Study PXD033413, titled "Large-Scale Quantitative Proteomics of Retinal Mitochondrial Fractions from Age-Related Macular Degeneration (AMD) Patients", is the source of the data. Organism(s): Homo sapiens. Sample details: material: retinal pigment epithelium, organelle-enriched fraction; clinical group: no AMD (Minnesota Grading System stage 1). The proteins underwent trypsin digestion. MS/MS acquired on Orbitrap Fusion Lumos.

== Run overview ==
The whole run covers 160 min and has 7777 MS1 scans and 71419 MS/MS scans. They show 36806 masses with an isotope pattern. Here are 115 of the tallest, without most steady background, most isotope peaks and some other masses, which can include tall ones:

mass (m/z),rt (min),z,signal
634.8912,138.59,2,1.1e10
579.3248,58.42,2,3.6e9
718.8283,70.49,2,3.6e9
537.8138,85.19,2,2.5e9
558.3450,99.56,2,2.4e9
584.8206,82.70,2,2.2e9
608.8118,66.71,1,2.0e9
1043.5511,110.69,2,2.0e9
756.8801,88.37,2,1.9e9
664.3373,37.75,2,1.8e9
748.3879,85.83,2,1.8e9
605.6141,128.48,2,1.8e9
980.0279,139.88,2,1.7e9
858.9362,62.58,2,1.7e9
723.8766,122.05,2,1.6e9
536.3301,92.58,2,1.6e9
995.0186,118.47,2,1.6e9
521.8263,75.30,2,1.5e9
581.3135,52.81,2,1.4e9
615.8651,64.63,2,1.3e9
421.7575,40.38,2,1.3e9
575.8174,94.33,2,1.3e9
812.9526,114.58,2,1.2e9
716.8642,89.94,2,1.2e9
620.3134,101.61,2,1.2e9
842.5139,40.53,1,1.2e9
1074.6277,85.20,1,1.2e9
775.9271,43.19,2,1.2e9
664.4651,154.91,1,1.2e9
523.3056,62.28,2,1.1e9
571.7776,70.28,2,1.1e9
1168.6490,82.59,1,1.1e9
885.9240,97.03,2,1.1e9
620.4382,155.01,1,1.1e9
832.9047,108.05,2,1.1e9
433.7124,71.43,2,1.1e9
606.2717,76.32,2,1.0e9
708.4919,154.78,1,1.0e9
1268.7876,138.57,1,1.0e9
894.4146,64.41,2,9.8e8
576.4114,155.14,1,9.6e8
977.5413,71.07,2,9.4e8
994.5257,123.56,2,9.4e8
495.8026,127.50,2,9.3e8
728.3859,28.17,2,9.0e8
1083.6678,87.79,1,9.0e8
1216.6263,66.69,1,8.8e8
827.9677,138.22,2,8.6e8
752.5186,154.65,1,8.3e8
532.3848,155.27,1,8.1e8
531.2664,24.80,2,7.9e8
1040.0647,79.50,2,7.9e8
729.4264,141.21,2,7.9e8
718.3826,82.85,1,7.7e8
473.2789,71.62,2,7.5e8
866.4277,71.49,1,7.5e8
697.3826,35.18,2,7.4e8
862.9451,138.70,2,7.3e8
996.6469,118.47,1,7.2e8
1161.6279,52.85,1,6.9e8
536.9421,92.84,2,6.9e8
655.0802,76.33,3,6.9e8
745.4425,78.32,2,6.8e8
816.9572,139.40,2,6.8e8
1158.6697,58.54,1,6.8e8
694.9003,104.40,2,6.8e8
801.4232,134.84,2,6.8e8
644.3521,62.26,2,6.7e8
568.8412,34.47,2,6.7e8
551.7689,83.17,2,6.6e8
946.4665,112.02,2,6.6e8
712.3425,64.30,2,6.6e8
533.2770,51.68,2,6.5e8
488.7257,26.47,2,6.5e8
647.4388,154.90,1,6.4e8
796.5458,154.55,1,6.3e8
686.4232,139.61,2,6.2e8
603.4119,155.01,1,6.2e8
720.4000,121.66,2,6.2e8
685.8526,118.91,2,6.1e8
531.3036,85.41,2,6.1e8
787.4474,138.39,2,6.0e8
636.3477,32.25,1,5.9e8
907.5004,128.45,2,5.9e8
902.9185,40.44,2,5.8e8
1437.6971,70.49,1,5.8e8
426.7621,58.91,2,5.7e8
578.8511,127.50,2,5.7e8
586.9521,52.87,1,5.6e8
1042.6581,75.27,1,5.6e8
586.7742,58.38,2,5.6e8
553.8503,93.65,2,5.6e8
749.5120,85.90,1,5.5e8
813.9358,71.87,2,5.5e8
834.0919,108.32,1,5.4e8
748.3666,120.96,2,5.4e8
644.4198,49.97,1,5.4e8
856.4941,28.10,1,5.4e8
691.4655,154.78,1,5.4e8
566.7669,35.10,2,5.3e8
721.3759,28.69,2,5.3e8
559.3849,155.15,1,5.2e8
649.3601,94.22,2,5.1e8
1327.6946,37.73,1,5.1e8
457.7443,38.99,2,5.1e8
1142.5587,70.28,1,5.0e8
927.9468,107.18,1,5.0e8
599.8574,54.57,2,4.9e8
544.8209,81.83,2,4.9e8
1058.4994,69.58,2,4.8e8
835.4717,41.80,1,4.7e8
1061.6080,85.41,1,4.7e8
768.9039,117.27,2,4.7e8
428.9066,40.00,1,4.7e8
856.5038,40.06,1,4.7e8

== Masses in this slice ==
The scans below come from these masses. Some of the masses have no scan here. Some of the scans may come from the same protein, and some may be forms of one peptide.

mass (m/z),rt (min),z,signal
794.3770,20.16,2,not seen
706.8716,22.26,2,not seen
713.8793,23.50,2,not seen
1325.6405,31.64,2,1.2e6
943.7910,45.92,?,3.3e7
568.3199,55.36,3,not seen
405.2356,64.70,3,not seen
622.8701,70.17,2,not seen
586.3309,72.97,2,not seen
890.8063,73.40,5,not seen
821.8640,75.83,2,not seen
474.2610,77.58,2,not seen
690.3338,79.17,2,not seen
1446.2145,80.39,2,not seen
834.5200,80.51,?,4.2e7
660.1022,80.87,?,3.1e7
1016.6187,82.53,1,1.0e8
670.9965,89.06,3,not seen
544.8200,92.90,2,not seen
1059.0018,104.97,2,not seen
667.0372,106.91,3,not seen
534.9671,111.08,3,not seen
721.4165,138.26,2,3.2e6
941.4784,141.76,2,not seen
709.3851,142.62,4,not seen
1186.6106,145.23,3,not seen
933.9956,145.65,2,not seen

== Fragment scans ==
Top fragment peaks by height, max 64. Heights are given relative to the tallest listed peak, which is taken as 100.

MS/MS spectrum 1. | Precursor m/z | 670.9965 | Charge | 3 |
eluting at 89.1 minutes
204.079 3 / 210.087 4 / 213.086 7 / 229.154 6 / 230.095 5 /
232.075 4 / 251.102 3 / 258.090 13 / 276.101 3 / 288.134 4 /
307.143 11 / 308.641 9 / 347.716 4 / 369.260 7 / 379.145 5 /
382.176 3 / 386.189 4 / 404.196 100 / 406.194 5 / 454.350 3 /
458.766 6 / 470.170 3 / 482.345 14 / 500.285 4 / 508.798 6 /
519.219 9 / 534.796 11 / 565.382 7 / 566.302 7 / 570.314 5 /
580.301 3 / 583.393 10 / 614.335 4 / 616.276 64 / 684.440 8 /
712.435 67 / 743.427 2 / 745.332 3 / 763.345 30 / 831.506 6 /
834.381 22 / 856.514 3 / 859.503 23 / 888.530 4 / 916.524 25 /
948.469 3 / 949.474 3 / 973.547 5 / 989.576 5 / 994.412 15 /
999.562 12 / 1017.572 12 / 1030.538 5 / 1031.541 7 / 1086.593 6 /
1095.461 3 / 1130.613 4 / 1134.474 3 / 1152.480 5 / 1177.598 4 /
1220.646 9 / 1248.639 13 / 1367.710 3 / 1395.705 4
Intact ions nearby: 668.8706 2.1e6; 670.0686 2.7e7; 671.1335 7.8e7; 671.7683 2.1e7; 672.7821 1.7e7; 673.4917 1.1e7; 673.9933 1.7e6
Interpreted peaks: y2 +C[Carbamidomethyl]K at 307.14; y3 +P at 404.20; y4 +D at 519.22; y5 +P at 616.28; y5²⁺ at 308.64; y6 +F at 763.35; y6²⁺ at 382.18; y7 +A at 834.38; y8 +C[Carbamidomethyl] at 994.41; y9 +T at 1095.46; y10 +G at 1152.48; b3 +RIV at 369.26; b4 +I at 482.35; b5 +T at 583.39; b6 +E at 712.44; b7 +F at 859.50; b8 +G at 916.52; b8²⁺ at 458.77; b9 +T at 1017.57; b10 +C[Carbamidomethyl] at 1177.60; b11 +A at 1248.64; b12 +F at 1395.71; y6-H2O at 745.33; y10-H2O at 1134.47; b5-H2O at 565.38; b6-H2O²⁺ at 347.72; b9-H2O at 999.56; b9-H2O²⁺ at 500.29; b10-H2O²⁺ at 580.30; a4 at 454.35; a6 at 684.44; a7 at 831.51; a8 at 888.53; a9 at 989.58; a11 at 1220.65; a12 at 1367.71; int C[Carbamidomethyl]A-CO at 204.08; int PD at 213.09; int PC[Carbamidomethyl]-CO at 230.10; int C[Carbamidomethyl]A at 232.08; int PC[Carbamidomethyl] at 258.09; int C[Carbamidomethyl]AF at 379.15; int PDPC[Carbamidomethyl] at 470.17
Putative IDs: {"RIVITEFGTC[Carbamidomethyl]AFPDPC[Carbamidomethyl]K": "99%"}

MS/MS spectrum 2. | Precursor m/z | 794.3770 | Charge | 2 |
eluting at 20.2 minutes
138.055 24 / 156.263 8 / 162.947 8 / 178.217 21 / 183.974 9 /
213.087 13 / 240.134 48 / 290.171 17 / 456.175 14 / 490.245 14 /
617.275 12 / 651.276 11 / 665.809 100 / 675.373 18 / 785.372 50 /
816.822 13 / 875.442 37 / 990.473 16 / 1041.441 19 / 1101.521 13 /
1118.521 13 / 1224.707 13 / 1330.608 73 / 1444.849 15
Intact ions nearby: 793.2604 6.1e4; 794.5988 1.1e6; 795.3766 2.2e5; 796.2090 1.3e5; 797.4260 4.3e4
Interpreted peaks: y2 +E[Methyl]K at 290.17; y4 +AE at 490.25; y6 +GK at 675.37; y8 +AE at 875.44; y9 +D at 990.47; y10 +Q at 1118.52; y11²⁺ +D at 617.28; y12 +P at 1330.61; y12²⁺ at 665.81; y10-NH3 at 1101.52; b2-H2O at 240.13; p-H2O²⁺ at 785.37; int PD at 213.09
Putative IDs: {"EKPDQDAEGKAEE[Methyl]K": "85%"}

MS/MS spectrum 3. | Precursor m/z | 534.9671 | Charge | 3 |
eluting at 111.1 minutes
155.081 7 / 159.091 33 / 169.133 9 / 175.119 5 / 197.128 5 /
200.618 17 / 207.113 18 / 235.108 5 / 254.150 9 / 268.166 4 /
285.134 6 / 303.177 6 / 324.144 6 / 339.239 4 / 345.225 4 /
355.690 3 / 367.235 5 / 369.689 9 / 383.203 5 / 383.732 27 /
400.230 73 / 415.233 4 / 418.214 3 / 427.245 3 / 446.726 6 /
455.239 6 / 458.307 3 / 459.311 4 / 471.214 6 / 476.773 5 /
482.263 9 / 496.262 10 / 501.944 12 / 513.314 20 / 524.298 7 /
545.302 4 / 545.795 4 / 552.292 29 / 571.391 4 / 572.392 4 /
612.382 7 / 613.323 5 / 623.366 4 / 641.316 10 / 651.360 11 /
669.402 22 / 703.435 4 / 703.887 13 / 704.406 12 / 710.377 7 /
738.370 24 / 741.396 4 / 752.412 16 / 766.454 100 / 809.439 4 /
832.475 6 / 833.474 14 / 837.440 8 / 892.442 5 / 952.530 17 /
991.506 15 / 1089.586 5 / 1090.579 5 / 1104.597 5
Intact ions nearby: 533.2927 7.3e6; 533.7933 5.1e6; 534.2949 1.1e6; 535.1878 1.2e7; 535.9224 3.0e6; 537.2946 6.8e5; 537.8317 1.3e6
Interpreted peaks: y1 +R at 175.12; y3 +AG at 303.18; y4 +P at 400.23; y4²⁺ at 200.62; y5 +L at 513.31; y6 +V at 612.38; y7 +G at 669.40; y8 +P at 766.45; y8²⁺ at 383.73; y9 +W at 952.53; y9²⁺ at 476.77; y10 +H at 1089.59; y10²⁺ at 545.30; y13²⁺ +GIF at 703.89; y14²⁺ +P at 752.41; y14³⁺ at 501.94; b2 +VP at 197.13; b3 +G at 254.15; b4 +I at 367.24; b6 +FH at 651.36; b7 +W at 837.44; b9 +PG at 991.51; b9²⁺ at 496.26; b10 +V at 1090.58; b10²⁺ at 545.80; y4-NH3 at 383.20; a2 at 169.13; a4 at 339.24; a6 at 623.37; a7 at 809.44; int PG at 155.08; int PGI at 268.17; int FH at 285.13; int HW at 324.14; int PGIF at 415.23; int GIFH at 455.24; int FHW at 471.21; int PGIFH at 552.29; int PGIFHW at 738.37; W immonium at 159.09
Putative IDs: {"VPGIFHWPGVLPAGR": "99%"}

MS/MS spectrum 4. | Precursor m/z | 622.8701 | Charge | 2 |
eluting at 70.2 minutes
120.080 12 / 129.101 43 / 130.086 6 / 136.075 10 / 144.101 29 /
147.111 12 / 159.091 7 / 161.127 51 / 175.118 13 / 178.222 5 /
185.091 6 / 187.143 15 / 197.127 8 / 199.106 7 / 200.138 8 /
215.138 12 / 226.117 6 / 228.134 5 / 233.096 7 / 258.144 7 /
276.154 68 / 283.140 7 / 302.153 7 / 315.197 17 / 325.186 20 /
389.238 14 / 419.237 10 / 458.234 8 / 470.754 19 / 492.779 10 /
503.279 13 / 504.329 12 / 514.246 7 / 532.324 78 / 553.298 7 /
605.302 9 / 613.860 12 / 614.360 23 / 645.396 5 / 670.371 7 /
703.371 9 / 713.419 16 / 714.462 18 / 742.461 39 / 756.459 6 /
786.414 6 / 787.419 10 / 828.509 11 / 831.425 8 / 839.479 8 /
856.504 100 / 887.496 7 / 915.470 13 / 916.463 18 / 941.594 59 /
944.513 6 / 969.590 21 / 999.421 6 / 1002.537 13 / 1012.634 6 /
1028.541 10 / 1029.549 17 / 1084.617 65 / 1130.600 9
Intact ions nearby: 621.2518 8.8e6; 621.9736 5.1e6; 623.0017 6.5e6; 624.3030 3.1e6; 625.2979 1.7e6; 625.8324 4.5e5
Interpreted peaks: nothing assigned
Putative IDs: not identified

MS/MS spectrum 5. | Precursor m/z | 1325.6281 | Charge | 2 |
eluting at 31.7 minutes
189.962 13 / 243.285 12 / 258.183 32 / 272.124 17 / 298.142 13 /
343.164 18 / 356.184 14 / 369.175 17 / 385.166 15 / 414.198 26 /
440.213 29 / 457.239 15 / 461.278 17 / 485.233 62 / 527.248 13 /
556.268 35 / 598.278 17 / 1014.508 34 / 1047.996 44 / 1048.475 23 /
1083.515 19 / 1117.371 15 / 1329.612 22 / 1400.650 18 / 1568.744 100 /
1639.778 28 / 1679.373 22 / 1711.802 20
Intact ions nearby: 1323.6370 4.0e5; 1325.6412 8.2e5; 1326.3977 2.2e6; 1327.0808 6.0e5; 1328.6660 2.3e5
Interpreted peaks: y9 at 1014.51; y12 +GEE at 1329.61; y13 +A at 1400.65; y15 +PA at 1568.74; y16 +A at 1639.78; y21²⁺ at 1048.00; y22²⁺ +A at 1083.52; b3 +AAE at 272.12; b4 +A at 343.16; b5 +A at 414.20; b6 +A at 485.23; b7 +A at 556.27; y3-NH3 at 356.18; a6 at 457.24; int PAE at 298.14; int APAE at 369.18; int PAESAA at 527.25
Putative IDs: {"AAEAAAAPAESAAPAAGEEPSKEE[Methyl]GEPK": "10%", "AAEAAAAPAESAAPAAGEEPSKE[Methyl]EGEPK": "10%", "AAEAAAAPAESAAPAAGEEPSKEEGE[Methyl]PK": "10%", "AAEAAAAPAESAAPAAGEEPSKEEGEPK[Methyl]": "5%"}
Localization is not certain.

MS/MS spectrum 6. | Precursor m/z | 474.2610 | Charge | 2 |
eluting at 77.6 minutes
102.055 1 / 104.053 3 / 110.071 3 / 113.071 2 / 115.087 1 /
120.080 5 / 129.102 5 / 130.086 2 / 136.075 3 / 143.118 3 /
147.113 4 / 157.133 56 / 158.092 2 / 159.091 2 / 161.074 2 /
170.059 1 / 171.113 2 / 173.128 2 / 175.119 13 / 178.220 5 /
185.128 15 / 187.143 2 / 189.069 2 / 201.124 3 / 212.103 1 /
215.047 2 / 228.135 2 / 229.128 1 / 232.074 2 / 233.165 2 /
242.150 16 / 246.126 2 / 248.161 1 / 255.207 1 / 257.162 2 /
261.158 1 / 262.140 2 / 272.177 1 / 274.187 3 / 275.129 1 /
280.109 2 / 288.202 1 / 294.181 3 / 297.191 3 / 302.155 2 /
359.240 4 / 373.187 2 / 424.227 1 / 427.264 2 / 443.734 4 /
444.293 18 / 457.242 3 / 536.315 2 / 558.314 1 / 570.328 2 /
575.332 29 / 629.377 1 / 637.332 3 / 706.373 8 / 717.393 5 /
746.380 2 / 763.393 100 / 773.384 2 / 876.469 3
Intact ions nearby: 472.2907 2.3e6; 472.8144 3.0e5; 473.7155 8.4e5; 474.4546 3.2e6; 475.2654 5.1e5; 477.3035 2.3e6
Interpreted peaks: y1 +R at 175.12; y2 +V at 274.19; y4 +GL at 444.29; y5 +M at 575.33; y6 +M at 706.37; y7 +G at 763.39; b2 +AL at 185.13; b3 +G at 242.15; b4 +M at 373.19; y1-NH3 at 158.09; y2-NH3 at 257.16; y4-NH3 at 427.26; a2 at 157.13; int LG-CO at 143.12; int GM-CO at 161.07; int LG at 171.11; int GM at 189.07; int LGM at 302.16; M immonium at 104.05
Putative IDs: {"ALGMMGLVR": "99%"}

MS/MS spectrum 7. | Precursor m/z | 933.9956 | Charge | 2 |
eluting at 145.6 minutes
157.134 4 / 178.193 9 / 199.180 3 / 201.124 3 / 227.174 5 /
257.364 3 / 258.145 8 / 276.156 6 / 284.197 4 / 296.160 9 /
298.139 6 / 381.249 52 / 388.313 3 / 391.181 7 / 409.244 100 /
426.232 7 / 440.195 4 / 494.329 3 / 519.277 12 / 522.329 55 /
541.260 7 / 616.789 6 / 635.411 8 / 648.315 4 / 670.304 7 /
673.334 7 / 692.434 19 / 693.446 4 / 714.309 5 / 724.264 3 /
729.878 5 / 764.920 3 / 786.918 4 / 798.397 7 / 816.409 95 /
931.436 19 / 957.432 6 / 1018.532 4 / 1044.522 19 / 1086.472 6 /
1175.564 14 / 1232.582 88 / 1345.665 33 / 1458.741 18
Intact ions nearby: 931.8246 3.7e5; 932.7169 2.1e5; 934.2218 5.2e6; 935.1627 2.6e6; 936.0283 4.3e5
Interpreted peaks: y2 +EK at 276.16; y3 +D at 391.18; y4 +K at 519.28; y5 +E at 648.32; y7 +PA at 816.41; y8 +D at 931.44; y9 +L at 1044.52; y10 +M at 1175.56; y11 +G at 1232.58; y11²⁺ at 616.79; y12 +L at 1345.67; y12²⁺ at 673.33; y13 +L at 1458.74; y13²⁺ at 729.88; b3 +[Glu->pyro-Glu]-ELA at 296.16; b4 +I at 409.24; b5 +L at 522.33; b6 +L at 635.41; b7 +G at 692.43; y2-H2O at 258.15; y7-H2O at 798.40; a4 at 381.25; int IL-CO at 199.18; int IL at 227.17; int LLG at 284.20; int PAE at 298.14; int PAEK at 426.23; int PAEKD at 541.26; int PAEKDE at 670.30
Putative IDs: {"[Glu->pyro-Glu]-ELAILLGMLDPAEKDEK": "75%"}

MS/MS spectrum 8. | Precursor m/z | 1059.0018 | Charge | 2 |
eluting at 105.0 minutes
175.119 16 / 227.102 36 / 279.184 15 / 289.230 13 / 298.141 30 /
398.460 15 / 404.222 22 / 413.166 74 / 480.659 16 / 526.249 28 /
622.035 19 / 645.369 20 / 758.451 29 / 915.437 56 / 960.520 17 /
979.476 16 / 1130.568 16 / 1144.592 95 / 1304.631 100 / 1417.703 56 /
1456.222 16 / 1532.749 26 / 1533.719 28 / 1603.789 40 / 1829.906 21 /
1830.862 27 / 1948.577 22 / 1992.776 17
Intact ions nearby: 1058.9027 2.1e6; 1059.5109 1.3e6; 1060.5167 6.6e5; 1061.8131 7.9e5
Interpreted peaks: y1 +R at 175.12; y4 +GTA at 404.22; y6 +LQ at 645.37; y7 +L at 758.45; y9 +SD at 960.52; y11 +SP at 1144.59; y12 +C[Carbamidomethyl] at 1304.63; y13 +L at 1417.70; y14 +D at 1532.75; y15 +A at 1603.79; y17 +PE at 1829.91; y17²⁺ at 915.44; int PE at 227.10; int PEA at 298.14; int PEAD at 413.17; int PEADL at 526.25
Putative IDs: {"MGVPEADLC[Carbamidomethyl]SPSDLLQGTAR": "99%"}

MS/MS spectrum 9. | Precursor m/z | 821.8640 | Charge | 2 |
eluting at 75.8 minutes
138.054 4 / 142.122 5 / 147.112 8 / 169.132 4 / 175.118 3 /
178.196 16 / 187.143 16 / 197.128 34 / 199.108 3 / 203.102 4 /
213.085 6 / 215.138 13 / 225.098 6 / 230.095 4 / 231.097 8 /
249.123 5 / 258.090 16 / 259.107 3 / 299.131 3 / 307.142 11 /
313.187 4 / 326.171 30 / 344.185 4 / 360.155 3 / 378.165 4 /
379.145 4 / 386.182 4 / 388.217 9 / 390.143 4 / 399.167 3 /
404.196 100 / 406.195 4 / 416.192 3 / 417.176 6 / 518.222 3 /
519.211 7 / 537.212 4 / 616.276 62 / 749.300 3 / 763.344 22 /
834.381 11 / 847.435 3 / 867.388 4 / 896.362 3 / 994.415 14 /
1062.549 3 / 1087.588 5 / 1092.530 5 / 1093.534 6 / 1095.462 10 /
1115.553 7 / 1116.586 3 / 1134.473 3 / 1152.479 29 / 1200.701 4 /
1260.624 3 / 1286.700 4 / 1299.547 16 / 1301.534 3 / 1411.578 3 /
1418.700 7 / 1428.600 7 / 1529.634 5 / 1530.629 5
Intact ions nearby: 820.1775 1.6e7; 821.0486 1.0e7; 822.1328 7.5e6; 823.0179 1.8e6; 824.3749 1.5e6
Against scan 1, the neutral mass is about 368.25 Da lighter. The peaks in common include scan 1's y2, y3, y5, y6, y7, y8, y9 and y10. Shifted by that mass: that scan's b5 to 215.14 (b2 here), b6 to 344.19 (b3 here).
Interpreted peaks: y1 +K at 147.11; y2 +C[Carbamidomethyl] at 307.14; y3 +P at 404.20; y5 +PD at 616.28; y6 +F at 763.34; y7 +A at 834.38; y8 +C[Carbamidomethyl] at 994.42; y9 +T at 1095.46; y10 +G at 1152.48; y11 +F at 1299.55; y12 +E at 1428.60; y13 +T at 1529.63; b2 +IT at 215.14; b3 +E at 344.19; y3-H2O at 386.18; y10-H2O at 1134.47; y12-NH3 at 1411.58; b2-H2O at 197.13; b3-H2O at 326.17; a2 at 187.14; int TE-CO at 203.10; int PD at 213.09; int PC[Carbamidomethyl]-CO at 230.10; int TE at 231.10; int PC[Carbamidomethyl] at 258.09; int FPD at 360.16; int TEF at 378.17; int C[Carbamidomethyl]AF at 379.15; int GTC[Carbamidomethyl]A at 390.14; y13 M+1 at 1530.63
Putative IDs: {"ITEFGTC[Carbamidomethyl]AFPDPC[Carbamidomethyl]K": "99%"}

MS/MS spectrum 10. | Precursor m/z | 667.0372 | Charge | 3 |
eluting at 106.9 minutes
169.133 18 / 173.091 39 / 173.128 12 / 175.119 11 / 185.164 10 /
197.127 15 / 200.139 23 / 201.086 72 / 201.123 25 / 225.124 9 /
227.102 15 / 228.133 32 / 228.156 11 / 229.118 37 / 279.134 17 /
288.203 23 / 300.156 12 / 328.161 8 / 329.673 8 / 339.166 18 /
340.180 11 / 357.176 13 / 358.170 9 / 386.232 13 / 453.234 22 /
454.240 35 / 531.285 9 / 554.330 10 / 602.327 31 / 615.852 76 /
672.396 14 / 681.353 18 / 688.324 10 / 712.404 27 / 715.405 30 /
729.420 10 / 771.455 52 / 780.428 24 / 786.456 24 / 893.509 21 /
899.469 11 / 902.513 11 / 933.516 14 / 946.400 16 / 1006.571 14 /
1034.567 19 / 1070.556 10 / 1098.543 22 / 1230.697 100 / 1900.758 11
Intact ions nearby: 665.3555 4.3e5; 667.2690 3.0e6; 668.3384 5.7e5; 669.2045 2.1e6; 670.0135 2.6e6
Interpreted peaks: y6 at 786.46; y7 +F at 933.52; y8 +T at 1034.57; y10 +PV at 1230.70; y10²⁺ at 615.85; y11²⁺ +I at 672.40; y12²⁺ +N at 729.42; b2 +AE at 201.09; b3 +V at 300.16; b14-H2O²⁺ at 780.43; a2 at 173.09; int EIN-H2O at 339.17; int EIN at 357.18
Putative IDs: {"AEVEINIPVTFH[Carbamidomethyl]GLFKK": "60%", "AEVEINIPVTFHGLFK[Carbamidomethyl]K": "10%"}
Localization is not certain.

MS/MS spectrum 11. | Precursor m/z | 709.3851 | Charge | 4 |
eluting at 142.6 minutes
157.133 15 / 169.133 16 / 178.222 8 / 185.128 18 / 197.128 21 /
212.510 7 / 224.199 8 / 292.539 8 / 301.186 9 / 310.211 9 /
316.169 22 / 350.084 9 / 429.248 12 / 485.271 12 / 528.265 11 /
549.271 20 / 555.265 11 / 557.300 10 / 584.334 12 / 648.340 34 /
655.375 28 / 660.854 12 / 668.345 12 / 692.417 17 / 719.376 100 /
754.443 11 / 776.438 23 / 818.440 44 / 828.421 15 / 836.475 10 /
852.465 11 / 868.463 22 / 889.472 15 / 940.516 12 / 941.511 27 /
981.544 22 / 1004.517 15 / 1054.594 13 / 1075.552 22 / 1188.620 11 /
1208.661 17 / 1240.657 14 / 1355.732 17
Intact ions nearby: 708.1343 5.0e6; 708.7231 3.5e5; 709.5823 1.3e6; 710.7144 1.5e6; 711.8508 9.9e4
Interpreted peaks: y4 at 555.27; y5 +I at 668.35; y7 +SL at 868.46; y8 +L at 981.54; y11 +GGI at 1208.66; y12 +F at 1355.73; y14²⁺ +PV at 776.44; b2 +VP at 197.13; b3 +I at 310.21; b6 +PWV at 692.42; b8 +SG at 836.48; y18-H2O²⁺ at 940.52; b8-H2O at 818.44; a2 at 169.13
Putative IDs: {"VPIPWVSGTSASTPVFGGILSLINEHR": "90%"}

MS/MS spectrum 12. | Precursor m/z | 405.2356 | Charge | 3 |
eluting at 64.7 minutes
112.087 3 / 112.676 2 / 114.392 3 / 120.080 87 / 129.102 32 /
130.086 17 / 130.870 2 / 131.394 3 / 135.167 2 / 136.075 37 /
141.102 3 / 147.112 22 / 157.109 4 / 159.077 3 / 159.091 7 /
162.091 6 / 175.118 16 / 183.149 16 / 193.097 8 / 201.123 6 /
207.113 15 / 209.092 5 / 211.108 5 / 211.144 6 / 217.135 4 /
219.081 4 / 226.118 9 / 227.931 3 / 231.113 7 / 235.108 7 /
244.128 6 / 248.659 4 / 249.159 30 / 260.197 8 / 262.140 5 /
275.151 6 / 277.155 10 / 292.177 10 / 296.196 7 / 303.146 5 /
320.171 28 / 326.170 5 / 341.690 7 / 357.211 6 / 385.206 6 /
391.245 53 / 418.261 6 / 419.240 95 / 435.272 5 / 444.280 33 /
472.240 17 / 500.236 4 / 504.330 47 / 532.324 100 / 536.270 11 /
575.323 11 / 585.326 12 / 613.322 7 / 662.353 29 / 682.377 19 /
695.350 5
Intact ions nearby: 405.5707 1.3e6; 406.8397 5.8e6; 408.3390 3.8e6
Interpreted peaks: y1 +K at 147.11; y2 +D at 262.14; y4 +N[Ammonia-loss]I at 472.24; y5 +L at 585.33; y6 +P at 682.38; y6²⁺ at 341.69; b2 +RY at 320.17; b3 +V at 419.24; b4 +L at 532.32; y1-H2O at 129.10; y1-NH3 at 130.09; y2-H2O at 244.13; y3-H2O at 357.21; b2-NH3 at 303.15; a2 at 292.18; a3 at 391.25; a4 at 504.33; int LP-CO at 183.15; int LN[Ammonia-loss] at 211.11; int LP at 211.14; int PLN[Ammonia-loss]ID at 536.27; R-NH3 immonium at 112.09; Y immonium at 136.08
Putative IDs: {"RYVLPLN[Ammonia-loss]IDK": "75%"}

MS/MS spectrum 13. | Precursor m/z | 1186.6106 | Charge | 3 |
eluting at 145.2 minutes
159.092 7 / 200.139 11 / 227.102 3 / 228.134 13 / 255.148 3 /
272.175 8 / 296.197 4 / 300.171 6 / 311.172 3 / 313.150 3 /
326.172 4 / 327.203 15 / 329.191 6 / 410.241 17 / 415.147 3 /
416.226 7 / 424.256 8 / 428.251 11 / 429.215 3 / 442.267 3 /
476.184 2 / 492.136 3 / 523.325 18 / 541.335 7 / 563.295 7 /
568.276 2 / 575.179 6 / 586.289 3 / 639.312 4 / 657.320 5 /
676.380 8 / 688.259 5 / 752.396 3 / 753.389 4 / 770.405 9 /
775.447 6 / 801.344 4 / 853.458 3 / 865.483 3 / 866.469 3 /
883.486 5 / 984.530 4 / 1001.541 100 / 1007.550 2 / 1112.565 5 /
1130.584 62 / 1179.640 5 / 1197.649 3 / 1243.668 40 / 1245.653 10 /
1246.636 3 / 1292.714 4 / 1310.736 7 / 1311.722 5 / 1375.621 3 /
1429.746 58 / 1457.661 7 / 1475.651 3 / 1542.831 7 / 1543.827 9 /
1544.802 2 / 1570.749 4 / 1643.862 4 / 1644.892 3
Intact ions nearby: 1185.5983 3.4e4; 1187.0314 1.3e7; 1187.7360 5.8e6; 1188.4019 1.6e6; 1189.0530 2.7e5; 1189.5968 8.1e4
Interpreted peaks: y2 +PR at 272.18; y3 +G at 329.19; y4 +S at 416.23; y5 +F at 563.30; y6 +L at 676.38; y7 +V at 775.45; y9 +PE at 1001.54; y10 +E at 1130.58; y11 +L at 1243.67; y12 +W at 1429.75; y13 +I at 1542.83; b2 +NL at 228.13; b3 +V at 327.20; b4 +T at 428.25; b5 +L at 541.34; b12 at 1197.65; b13 +I at 1310.74; y2-NH3 at 255.15; y10-H2O at 1112.57; b4-H2O at 410.24; b5-H2O at 523.33; b10-H2O at 1007.55; b12-H2O at 1179.64; b13-H2O at 1292.71; a2 at 200.14; int EP at 227.10; int IW at 300.17; int PNT at 313.15; int PEV at 326.17; int WLE at 429.22; int LC[Carbamidomethyl]SD at 476.18; int C[Carbamidomethyl]SDE at 492.14; W immonium at 159.09; y13 M+1 at 1543.83
Putative IDs: {"NLVTLPNTTATAILC[Carbamidomethyl]SDETIWLEPEVLFSGPR": "99%"}

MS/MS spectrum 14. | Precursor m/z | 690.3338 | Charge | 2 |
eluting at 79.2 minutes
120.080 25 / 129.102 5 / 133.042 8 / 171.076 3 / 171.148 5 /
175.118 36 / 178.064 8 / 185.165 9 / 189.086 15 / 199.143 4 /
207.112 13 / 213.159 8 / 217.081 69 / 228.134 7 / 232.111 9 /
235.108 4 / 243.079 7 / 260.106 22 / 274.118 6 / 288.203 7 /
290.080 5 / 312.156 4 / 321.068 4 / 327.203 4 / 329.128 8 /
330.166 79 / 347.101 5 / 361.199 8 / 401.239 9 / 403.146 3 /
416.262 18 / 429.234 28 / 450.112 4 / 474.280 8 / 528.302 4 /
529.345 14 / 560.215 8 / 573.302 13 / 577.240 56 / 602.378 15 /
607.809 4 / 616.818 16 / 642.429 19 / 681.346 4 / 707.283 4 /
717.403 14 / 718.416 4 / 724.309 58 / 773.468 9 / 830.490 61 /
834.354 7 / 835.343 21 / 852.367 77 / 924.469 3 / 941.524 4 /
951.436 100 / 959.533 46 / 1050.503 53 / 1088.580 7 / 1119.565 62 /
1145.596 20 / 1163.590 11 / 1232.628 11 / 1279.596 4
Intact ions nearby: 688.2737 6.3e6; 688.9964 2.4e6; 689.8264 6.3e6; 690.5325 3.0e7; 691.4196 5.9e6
Interpreted peaks: y1 +R at 175.12; y5 at 577.24; y6 +F at 724.31; y7 +Q at 852.37; y8 +V at 951.44; y9 +V at 1050.50; y10 +I at 1163.59; b2 +SE at 217.08; b3 +I at 330.17; b4 +V at 429.23; b5 +V at 528.30; y5-NH3 at 560.22; y6-NH3 at 707.28; y7-H2O at 834.35; y7-NH3 at 835.34; b3-H2O at 312.16; a2 at 189.09; a4 at 401.24; int VV-CO at 171.15; int IV-CO at 185.17; int VV at 199.14; int IV at 213.16; int VQ at 228.13; int VVQ at 327.20; F immonium at 120.08
Putative IDs: {"SEIVVQFPCSDR": "99%"}

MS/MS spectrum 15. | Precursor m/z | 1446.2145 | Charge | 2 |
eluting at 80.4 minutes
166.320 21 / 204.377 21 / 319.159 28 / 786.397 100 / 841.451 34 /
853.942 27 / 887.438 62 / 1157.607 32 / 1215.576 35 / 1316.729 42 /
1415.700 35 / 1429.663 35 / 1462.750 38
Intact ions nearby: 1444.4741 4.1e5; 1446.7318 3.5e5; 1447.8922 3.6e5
Interpreted peaks: y3 +N[Deamidated]GK at 319.16; y7 at 786.40; y8 +T at 887.44; y13 at 1462.75; b7 at 841.45; b13 at 1429.66
Putative IDs: {"IVQTYHVNMAGTNPYTTITPQEIN[Deamidated]GK": "50%"}

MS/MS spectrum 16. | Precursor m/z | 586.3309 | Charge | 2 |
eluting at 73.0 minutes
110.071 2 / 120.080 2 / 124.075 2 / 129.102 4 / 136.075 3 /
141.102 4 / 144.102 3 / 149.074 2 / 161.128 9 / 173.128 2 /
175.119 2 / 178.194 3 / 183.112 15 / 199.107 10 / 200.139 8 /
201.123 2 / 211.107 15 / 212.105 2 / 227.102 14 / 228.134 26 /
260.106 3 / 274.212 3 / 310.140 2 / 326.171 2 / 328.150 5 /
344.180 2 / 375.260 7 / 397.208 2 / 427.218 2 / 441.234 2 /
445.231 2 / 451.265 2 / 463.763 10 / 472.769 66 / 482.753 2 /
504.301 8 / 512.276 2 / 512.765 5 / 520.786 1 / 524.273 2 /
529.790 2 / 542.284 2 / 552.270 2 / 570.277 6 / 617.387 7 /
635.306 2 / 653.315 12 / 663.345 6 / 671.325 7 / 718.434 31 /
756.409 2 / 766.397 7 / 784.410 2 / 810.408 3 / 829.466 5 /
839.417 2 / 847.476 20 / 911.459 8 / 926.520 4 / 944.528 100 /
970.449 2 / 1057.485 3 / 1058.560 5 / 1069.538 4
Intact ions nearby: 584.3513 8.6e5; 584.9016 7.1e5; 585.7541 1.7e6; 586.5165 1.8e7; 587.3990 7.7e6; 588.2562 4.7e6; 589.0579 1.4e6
Interpreted peaks: nothing assigned
Putative IDs: unassigned

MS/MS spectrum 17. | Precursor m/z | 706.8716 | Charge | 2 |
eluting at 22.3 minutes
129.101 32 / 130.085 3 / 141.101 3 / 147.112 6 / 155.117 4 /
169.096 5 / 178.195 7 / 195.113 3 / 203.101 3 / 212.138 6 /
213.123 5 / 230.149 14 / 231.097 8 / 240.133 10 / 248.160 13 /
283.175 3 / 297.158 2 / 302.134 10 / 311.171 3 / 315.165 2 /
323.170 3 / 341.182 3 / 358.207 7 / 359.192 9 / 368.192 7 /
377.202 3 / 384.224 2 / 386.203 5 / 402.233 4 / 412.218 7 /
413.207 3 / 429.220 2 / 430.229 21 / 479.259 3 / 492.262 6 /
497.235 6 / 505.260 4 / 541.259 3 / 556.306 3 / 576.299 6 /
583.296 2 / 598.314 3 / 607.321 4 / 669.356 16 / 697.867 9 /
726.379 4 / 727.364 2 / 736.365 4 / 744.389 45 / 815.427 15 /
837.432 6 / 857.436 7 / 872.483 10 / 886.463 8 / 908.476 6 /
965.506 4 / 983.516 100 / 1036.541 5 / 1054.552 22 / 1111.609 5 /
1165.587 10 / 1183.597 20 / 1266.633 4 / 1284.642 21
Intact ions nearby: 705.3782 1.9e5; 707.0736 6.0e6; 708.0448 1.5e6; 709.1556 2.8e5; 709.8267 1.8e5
Interpreted peaks: y1 +K at 147.11; y2 +T at 248.16; y3 +E at 377.20; y4 +Q at 505.26; y5 +A at 576.30; y7 +PA at 744.39; y8 +A at 815.43; y9 +A at 886.46; y10 +P at 983.52; y10²⁺ at 492.26; y11 +A at 1054.55; y12 +E at 1183.60; y13 +T at 1284.64; b2 +KT at 230.15; b3 +E at 359.19; b4 +A at 430.23; b6 +PA at 598.31; b7 +A at 669.36; b10 +PAA at 908.48; b11 +Q at 1036.54; b12 +E at 1165.59; b12²⁺ at 583.30; b13 +T at 1266.63; y1-H2O at 129.10; y1-NH3 at 130.09; y7-H2O at 726.38; y7-NH3 at 727.36; y10-H2O at 965.51; b2-H2O at 212.14; b2-NH3 at 213.12; b3-H2O at 341.18; b4-H2O at 412.22; b4-NH3 at 413.21; a4 at 402.23; p-H2O²⁺ at 697.87; int AP-CO at 141.10; int AP at 169.10; int TE-CO at 203.10; int TE at 231.10; int APA at 240.13; int TEA at 302.13; int APAA at 311.17; int PAAQ at 368.19; int PAAPAA at 479.26; int PAAQE at 497.24
Putative IDs: {"KTEAPAAPAAQETK": "99%"}

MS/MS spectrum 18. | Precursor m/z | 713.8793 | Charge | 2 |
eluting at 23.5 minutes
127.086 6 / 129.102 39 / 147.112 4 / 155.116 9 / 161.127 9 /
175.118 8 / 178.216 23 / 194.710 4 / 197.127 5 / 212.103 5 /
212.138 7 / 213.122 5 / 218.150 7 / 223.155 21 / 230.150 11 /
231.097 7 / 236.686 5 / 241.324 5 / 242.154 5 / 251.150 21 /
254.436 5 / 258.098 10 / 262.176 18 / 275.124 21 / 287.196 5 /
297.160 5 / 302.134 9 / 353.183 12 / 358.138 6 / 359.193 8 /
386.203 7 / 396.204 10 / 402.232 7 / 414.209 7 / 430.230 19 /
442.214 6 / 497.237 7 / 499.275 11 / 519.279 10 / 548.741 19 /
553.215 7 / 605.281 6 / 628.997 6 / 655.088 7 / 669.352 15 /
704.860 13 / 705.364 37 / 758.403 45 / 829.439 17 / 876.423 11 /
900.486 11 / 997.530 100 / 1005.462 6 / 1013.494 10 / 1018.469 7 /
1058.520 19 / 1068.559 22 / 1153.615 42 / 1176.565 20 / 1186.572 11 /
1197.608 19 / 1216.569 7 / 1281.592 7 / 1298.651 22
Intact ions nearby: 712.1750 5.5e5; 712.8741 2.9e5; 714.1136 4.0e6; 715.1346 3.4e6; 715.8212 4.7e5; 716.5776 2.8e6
Interpreted peaks: y1 +K[Methyl] at 161.13; y2 +T at 262.18; y4 +QE at 519.28; y7 +PAA at 758.40; y8 +A at 829.44; y9 +A at 900.49; y10 +P at 997.53; y10²⁺ at 499.28; y11 +A at 1068.56; y12 +E at 1197.61; y13 +T at 1298.65; b2 +KT at 230.15; b3 +E at 359.19; b4 +A at 430.23; b7 +PAA at 669.35; b2-H2O at 212.14; b2-NH3 at 213.12; a4 at 402.23; p-NH3²⁺ at 705.36; int TE at 231.10; int TEA at 302.13; int PAAQE at 497.24
Putative IDs: {"KTEAPAAPAAQETK[Methyl]": "40%", "KTEAPAAPAAQE[Methyl]TK": "20%"}
Localization is not certain.

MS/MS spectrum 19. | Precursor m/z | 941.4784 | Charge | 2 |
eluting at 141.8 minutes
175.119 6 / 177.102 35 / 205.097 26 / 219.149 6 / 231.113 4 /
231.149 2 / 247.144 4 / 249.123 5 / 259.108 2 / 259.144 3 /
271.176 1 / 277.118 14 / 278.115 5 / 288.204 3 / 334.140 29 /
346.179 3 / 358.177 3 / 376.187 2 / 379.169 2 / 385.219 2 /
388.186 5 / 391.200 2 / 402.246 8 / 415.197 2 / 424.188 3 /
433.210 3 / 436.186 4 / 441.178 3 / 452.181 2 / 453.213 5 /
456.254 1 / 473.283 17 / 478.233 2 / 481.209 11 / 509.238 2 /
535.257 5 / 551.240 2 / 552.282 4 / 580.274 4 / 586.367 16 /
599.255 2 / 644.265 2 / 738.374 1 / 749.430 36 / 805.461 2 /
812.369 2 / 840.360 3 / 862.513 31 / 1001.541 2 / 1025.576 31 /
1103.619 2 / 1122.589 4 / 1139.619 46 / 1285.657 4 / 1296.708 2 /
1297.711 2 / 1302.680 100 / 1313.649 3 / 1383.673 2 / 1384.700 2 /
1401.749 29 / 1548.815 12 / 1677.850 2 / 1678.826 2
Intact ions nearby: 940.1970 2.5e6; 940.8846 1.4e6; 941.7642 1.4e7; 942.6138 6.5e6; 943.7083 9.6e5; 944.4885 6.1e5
Interpreted peaks: y1 +R at 175.12; y2 +L at 288.20; y3 +N at 402.25; y4 +A at 473.28; y5 +L at 586.37; y6 +Y at 749.43; y7 +L at 862.51; y8 +Y at 1025.58; y9 +N at 1139.62; y10 +Y at 1302.68; y11 +V at 1401.75; y12 +F at 1548.82; y13 +E at 1677.85; b2 +GF at 205.10; b3 +E at 334.14; b4 +F at 481.21; b5 +V at 580.27; y2-NH3 at 271.18; y3-NH3 at 385.22; y4-NH3 at 456.25; y9-NH3 at 1122.59; y10-NH3 at 1285.66; b7-NH3 at 840.36; a2 at 177.10; a4 at 453.21; a5 at 552.28; int FV-CO at 219.15; int FV at 247.14; int FE-CO at 249.12; int FE-H2O at 259.11; int FE at 277.12; int YN at 278.12; int EFV-H2O at 358.18; int EFV at 376.19; int NYL at 391.20; int FEF at 424.19; int YNY at 441.18
Putative IDs: {"GFEFVYNYLYLANLR": "99%"}

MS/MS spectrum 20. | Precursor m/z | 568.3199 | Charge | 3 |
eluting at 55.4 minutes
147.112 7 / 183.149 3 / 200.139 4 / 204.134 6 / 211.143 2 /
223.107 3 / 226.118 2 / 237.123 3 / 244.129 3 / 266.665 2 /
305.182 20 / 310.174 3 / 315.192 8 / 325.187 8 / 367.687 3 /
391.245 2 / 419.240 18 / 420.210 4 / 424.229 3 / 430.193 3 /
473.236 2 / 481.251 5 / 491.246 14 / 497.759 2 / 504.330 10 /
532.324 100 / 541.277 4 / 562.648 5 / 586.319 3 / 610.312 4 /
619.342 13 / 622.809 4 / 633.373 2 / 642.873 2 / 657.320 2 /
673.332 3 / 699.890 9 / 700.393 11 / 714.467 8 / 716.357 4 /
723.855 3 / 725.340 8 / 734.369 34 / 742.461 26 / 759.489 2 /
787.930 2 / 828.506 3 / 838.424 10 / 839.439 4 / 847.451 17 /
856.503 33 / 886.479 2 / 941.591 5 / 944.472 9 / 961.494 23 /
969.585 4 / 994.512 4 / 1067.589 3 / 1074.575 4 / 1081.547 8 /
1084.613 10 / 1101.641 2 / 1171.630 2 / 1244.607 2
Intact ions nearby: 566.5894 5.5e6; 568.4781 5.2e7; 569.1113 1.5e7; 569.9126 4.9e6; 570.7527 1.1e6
Interpreted peaks: y1 +K at 147.11; y2 +G at 204.13; y3 +T at 305.18; y4 +D at 420.21; y5 +A at 491.25; y6 +K at 619.34; y6²⁺ at 310.17; y7 +D at 734.37; y7²⁺ at 367.69; y8 +I at 847.45; y8²⁺ at 424.23; y9 +N at 961.49; y9²⁺ at 481.25; y10 +L at 1074.58; y11 +P at 1171.63; y11²⁺ at 586.32; b3 +RYV at 419.24; b4 +L at 532.32; b4²⁺ at 266.67; b5²⁺ +P at 315.19; b6 +L at 742.46; b7 +N at 856.50; b8 +I at 969.59; b9 +D at 1084.61; b12²⁺ +KAD at 699.89; y5-H2O at 473.24; y5-H2O²⁺ at 237.12; y7-H2O at 716.36; y9-NH3 at 944.47; b9-NH3 at 1067.59; b11-H2O²⁺ at 633.37; a3 at 391.25; a4 at 504.33; a6 at 714.47; a7 at 828.51; a8 at 941.59; p-NH3³⁺ at 562.65; int LP-CO at 183.15; int KA at 200.14; int LP at 211.14; int DK at 244.13; int PLN at 325.19; int DKAD at 430.19; b12²⁺ M+1 at 700.39
Putative IDs: {"RYVLPLNIDKADTGK": "99%"}
Probably co-isolated: AGQTTYSGVIDC[Carbamidomethyl]FRK [z=3] - y4 at 610.31; y5 at 725.34; y6 at 838.42; y8 at 994.51; y9 at 1081.55; y10 at 1244.61

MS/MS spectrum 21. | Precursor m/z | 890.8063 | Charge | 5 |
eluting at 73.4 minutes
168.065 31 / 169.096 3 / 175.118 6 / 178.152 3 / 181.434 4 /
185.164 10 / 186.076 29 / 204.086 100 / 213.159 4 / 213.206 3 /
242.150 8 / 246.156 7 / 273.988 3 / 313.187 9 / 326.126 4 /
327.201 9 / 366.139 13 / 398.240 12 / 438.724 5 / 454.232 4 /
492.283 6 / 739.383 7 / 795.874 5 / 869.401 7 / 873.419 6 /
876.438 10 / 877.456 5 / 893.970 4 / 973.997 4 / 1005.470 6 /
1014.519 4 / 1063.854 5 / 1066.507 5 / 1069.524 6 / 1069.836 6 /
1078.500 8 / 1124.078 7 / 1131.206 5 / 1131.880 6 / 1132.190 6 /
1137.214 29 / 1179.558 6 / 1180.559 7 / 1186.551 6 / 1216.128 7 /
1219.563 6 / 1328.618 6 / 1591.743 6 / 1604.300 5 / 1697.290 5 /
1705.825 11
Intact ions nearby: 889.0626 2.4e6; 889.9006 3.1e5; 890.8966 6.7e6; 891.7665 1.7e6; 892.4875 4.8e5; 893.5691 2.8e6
Interpreted peaks: y1 +R at 175.12; y2 +A at 246.16; y7 at 739.38; y8 +H at 876.44; y8²⁺ at 438.72; y10 +SD at 1078.50; y11 +T at 1179.56; y14²⁺ +TYF at 795.87; y15²⁺ +F at 869.40; b2 +VL at 213.16; b3 +N at 327.20; b4 +A at 398.24; b18²⁺ at 1014.52; a2 at 185.16; oxonium HexNAc-2H2O at 168.07; oxonium HexNAc-H2O at 186.08; oxonium HexNAc at 204.09; oxonium HexHexNAc at 366.14; Y0³⁺ at 1069.52; Y1³⁺ at 1137.21; y11 M+1 at 1180.56
Putative IDs: {"VLNAIEDNGLKNSTFTYFTSDHGGHLEAR, glycosylated (about 1241 Da of glycan, composition uncertain), taking the precursor as the M+2 isotope peak": "90%"}

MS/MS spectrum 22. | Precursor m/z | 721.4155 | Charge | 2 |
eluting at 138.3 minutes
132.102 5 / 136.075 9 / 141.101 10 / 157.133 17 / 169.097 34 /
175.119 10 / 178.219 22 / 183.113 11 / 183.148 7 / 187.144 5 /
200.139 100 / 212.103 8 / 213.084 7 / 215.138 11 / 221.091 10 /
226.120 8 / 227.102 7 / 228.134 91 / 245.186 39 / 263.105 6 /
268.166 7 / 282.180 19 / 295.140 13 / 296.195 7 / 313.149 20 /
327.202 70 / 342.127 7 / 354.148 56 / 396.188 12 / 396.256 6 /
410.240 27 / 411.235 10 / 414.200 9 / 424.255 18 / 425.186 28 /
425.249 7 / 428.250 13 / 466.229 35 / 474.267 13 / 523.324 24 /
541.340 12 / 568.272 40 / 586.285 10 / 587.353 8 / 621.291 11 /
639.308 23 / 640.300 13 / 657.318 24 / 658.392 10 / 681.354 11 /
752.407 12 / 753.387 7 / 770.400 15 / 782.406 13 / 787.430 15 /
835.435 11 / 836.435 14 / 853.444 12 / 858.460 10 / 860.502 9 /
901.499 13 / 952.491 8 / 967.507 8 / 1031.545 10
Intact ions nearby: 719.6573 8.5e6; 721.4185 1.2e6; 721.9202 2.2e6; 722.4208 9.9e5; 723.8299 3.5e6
Relative to scan 13, the neutral mass is about 2115.99 Da lighter. The peaks in common include scan 13's b2, b3, b4 and b5.
Interpreted peaks: y1 +L at 132.10; y2 +I at 245.19; y9 at 901.50; b2 +NL at 228.13; b3 +V at 327.20; b4 +T at 428.25; b5 +L at 541.34; b4-H2O at 410.24; b5-H2O at 523.32; a2 at 200.14; int PNT-H2O at 295.14; int PNT at 313.15; int PNTT at 414.20; int PNTTAT at 586.29
Putative IDs: {"NLVTLPNTTATAIL": "85%"}

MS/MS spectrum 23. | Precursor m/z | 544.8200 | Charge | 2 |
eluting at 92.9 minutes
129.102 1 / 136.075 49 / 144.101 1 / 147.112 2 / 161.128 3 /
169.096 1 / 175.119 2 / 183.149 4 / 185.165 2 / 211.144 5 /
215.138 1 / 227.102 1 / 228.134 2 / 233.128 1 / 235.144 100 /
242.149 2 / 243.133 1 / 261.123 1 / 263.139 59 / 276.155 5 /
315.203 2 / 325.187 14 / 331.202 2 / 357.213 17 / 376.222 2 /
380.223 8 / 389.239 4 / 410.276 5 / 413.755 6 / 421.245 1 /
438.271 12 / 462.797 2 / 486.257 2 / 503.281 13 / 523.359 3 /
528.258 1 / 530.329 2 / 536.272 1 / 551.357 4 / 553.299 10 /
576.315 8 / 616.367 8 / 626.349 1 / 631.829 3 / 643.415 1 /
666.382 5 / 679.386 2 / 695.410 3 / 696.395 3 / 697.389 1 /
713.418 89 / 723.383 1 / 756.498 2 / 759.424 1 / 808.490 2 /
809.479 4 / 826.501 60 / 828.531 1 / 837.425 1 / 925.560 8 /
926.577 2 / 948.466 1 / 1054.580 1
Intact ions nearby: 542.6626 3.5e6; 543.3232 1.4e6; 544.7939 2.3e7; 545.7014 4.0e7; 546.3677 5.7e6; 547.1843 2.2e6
Interpreted peaks: nothing assigned
Putative IDs: unidentified

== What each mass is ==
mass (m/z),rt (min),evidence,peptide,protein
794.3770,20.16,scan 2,EKPDQDAEGKAEE[Methyl]K,BASP1
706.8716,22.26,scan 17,KTEAPAAPAAQETK,BASP1
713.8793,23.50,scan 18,KTEAPAAPAAQETK[Methyl] (only a guess),"BASP1, if the peptide is right"
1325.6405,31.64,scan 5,AAEAAAAPAESAAPAAGEEPSKEE[Methyl]GEPK (only a guess),"BASP1, if the peptide is right"
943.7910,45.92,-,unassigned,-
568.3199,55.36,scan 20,RYVLPLNIDKADTGK,RPE65
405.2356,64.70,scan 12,RYVLPLN[Ammonia-loss]IDK (uncertain),"RPE65, if the peptide is right"
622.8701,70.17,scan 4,unassigned,-
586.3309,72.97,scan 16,unassigned,-
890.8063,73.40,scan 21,"VLNAIEDNGLKNSTFTYFTSDHGGHLEAR with an N-glycan of about 1241 Da, composition not settled, taking the precursor as the M+2 isotope peak",ARSD
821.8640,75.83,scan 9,ITEFGTC[Carbamidomethyl]AFPDPC[Carbamidomethyl]K,RPE65
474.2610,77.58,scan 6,ALGMMGLVR,LIPE
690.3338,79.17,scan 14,SEIVVQFPCSDR,RPE65
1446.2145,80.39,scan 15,IVQTYHVNMAGTNPYTTITPQEIN[Deamidated]GK (only a guess),"ACTN1, if the peptide is right"
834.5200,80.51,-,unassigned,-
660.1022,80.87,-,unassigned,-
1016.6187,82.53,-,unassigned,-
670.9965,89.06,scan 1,RIVITEFGTC[Carbamidomethyl]AFPDPC[Carbamidomethyl]K,RPE65
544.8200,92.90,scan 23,unassigned,-
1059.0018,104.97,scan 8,MGVPEADLC[Carbamidomethyl]SPSDLLQGTAR,LRCH4
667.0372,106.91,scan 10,AEVEINIPVTFH[Carbamidomethyl]GLFKK (uncertain),"RPE65, if the peptide is right"
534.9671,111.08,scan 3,VPGIFHWPGVLPAGR,ARSD
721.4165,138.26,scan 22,NLVTLPNTTATAIL,RPE65
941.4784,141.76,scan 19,GFEFVYNYLYLANLR,RPE65
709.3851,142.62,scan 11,VPIPWVSGTSASTPVFGGILSLINEHR,TPP1
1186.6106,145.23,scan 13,NLVTLPNTTATAILC[Carbamidomethyl]SDETIWLEPEVLFSGPR,RPE65
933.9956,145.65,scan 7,[Glu->pyro-Glu]-ELAILLGMLDPAEKDEK (uncertain),"PRDX6, if the peptide is right"

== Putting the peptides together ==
- Scans 1, 9, 13, 14, 19, 20 and 22: 7 peptides of Retinoid isomerohydrolase (RPE65, Q16518). These scans cover residues 97-113, 223-234, 333-347 and 367-413 of its 533 residues. Scans 10 and 12 may belong here too.
- Scans 2 and 17: 2 peptides of Brain acid soluble protein 1 (BASP1, P80723). These scans cover residues 56-69 and 150-163 of its 227 residues. Scans 5 and 18 may belong here too.
- Scans 3 and 21: 2 peptides of Arylsulfatase D (ARSD, P51689). These scans cover residues 336-364 and 392-406 of its 593 residues.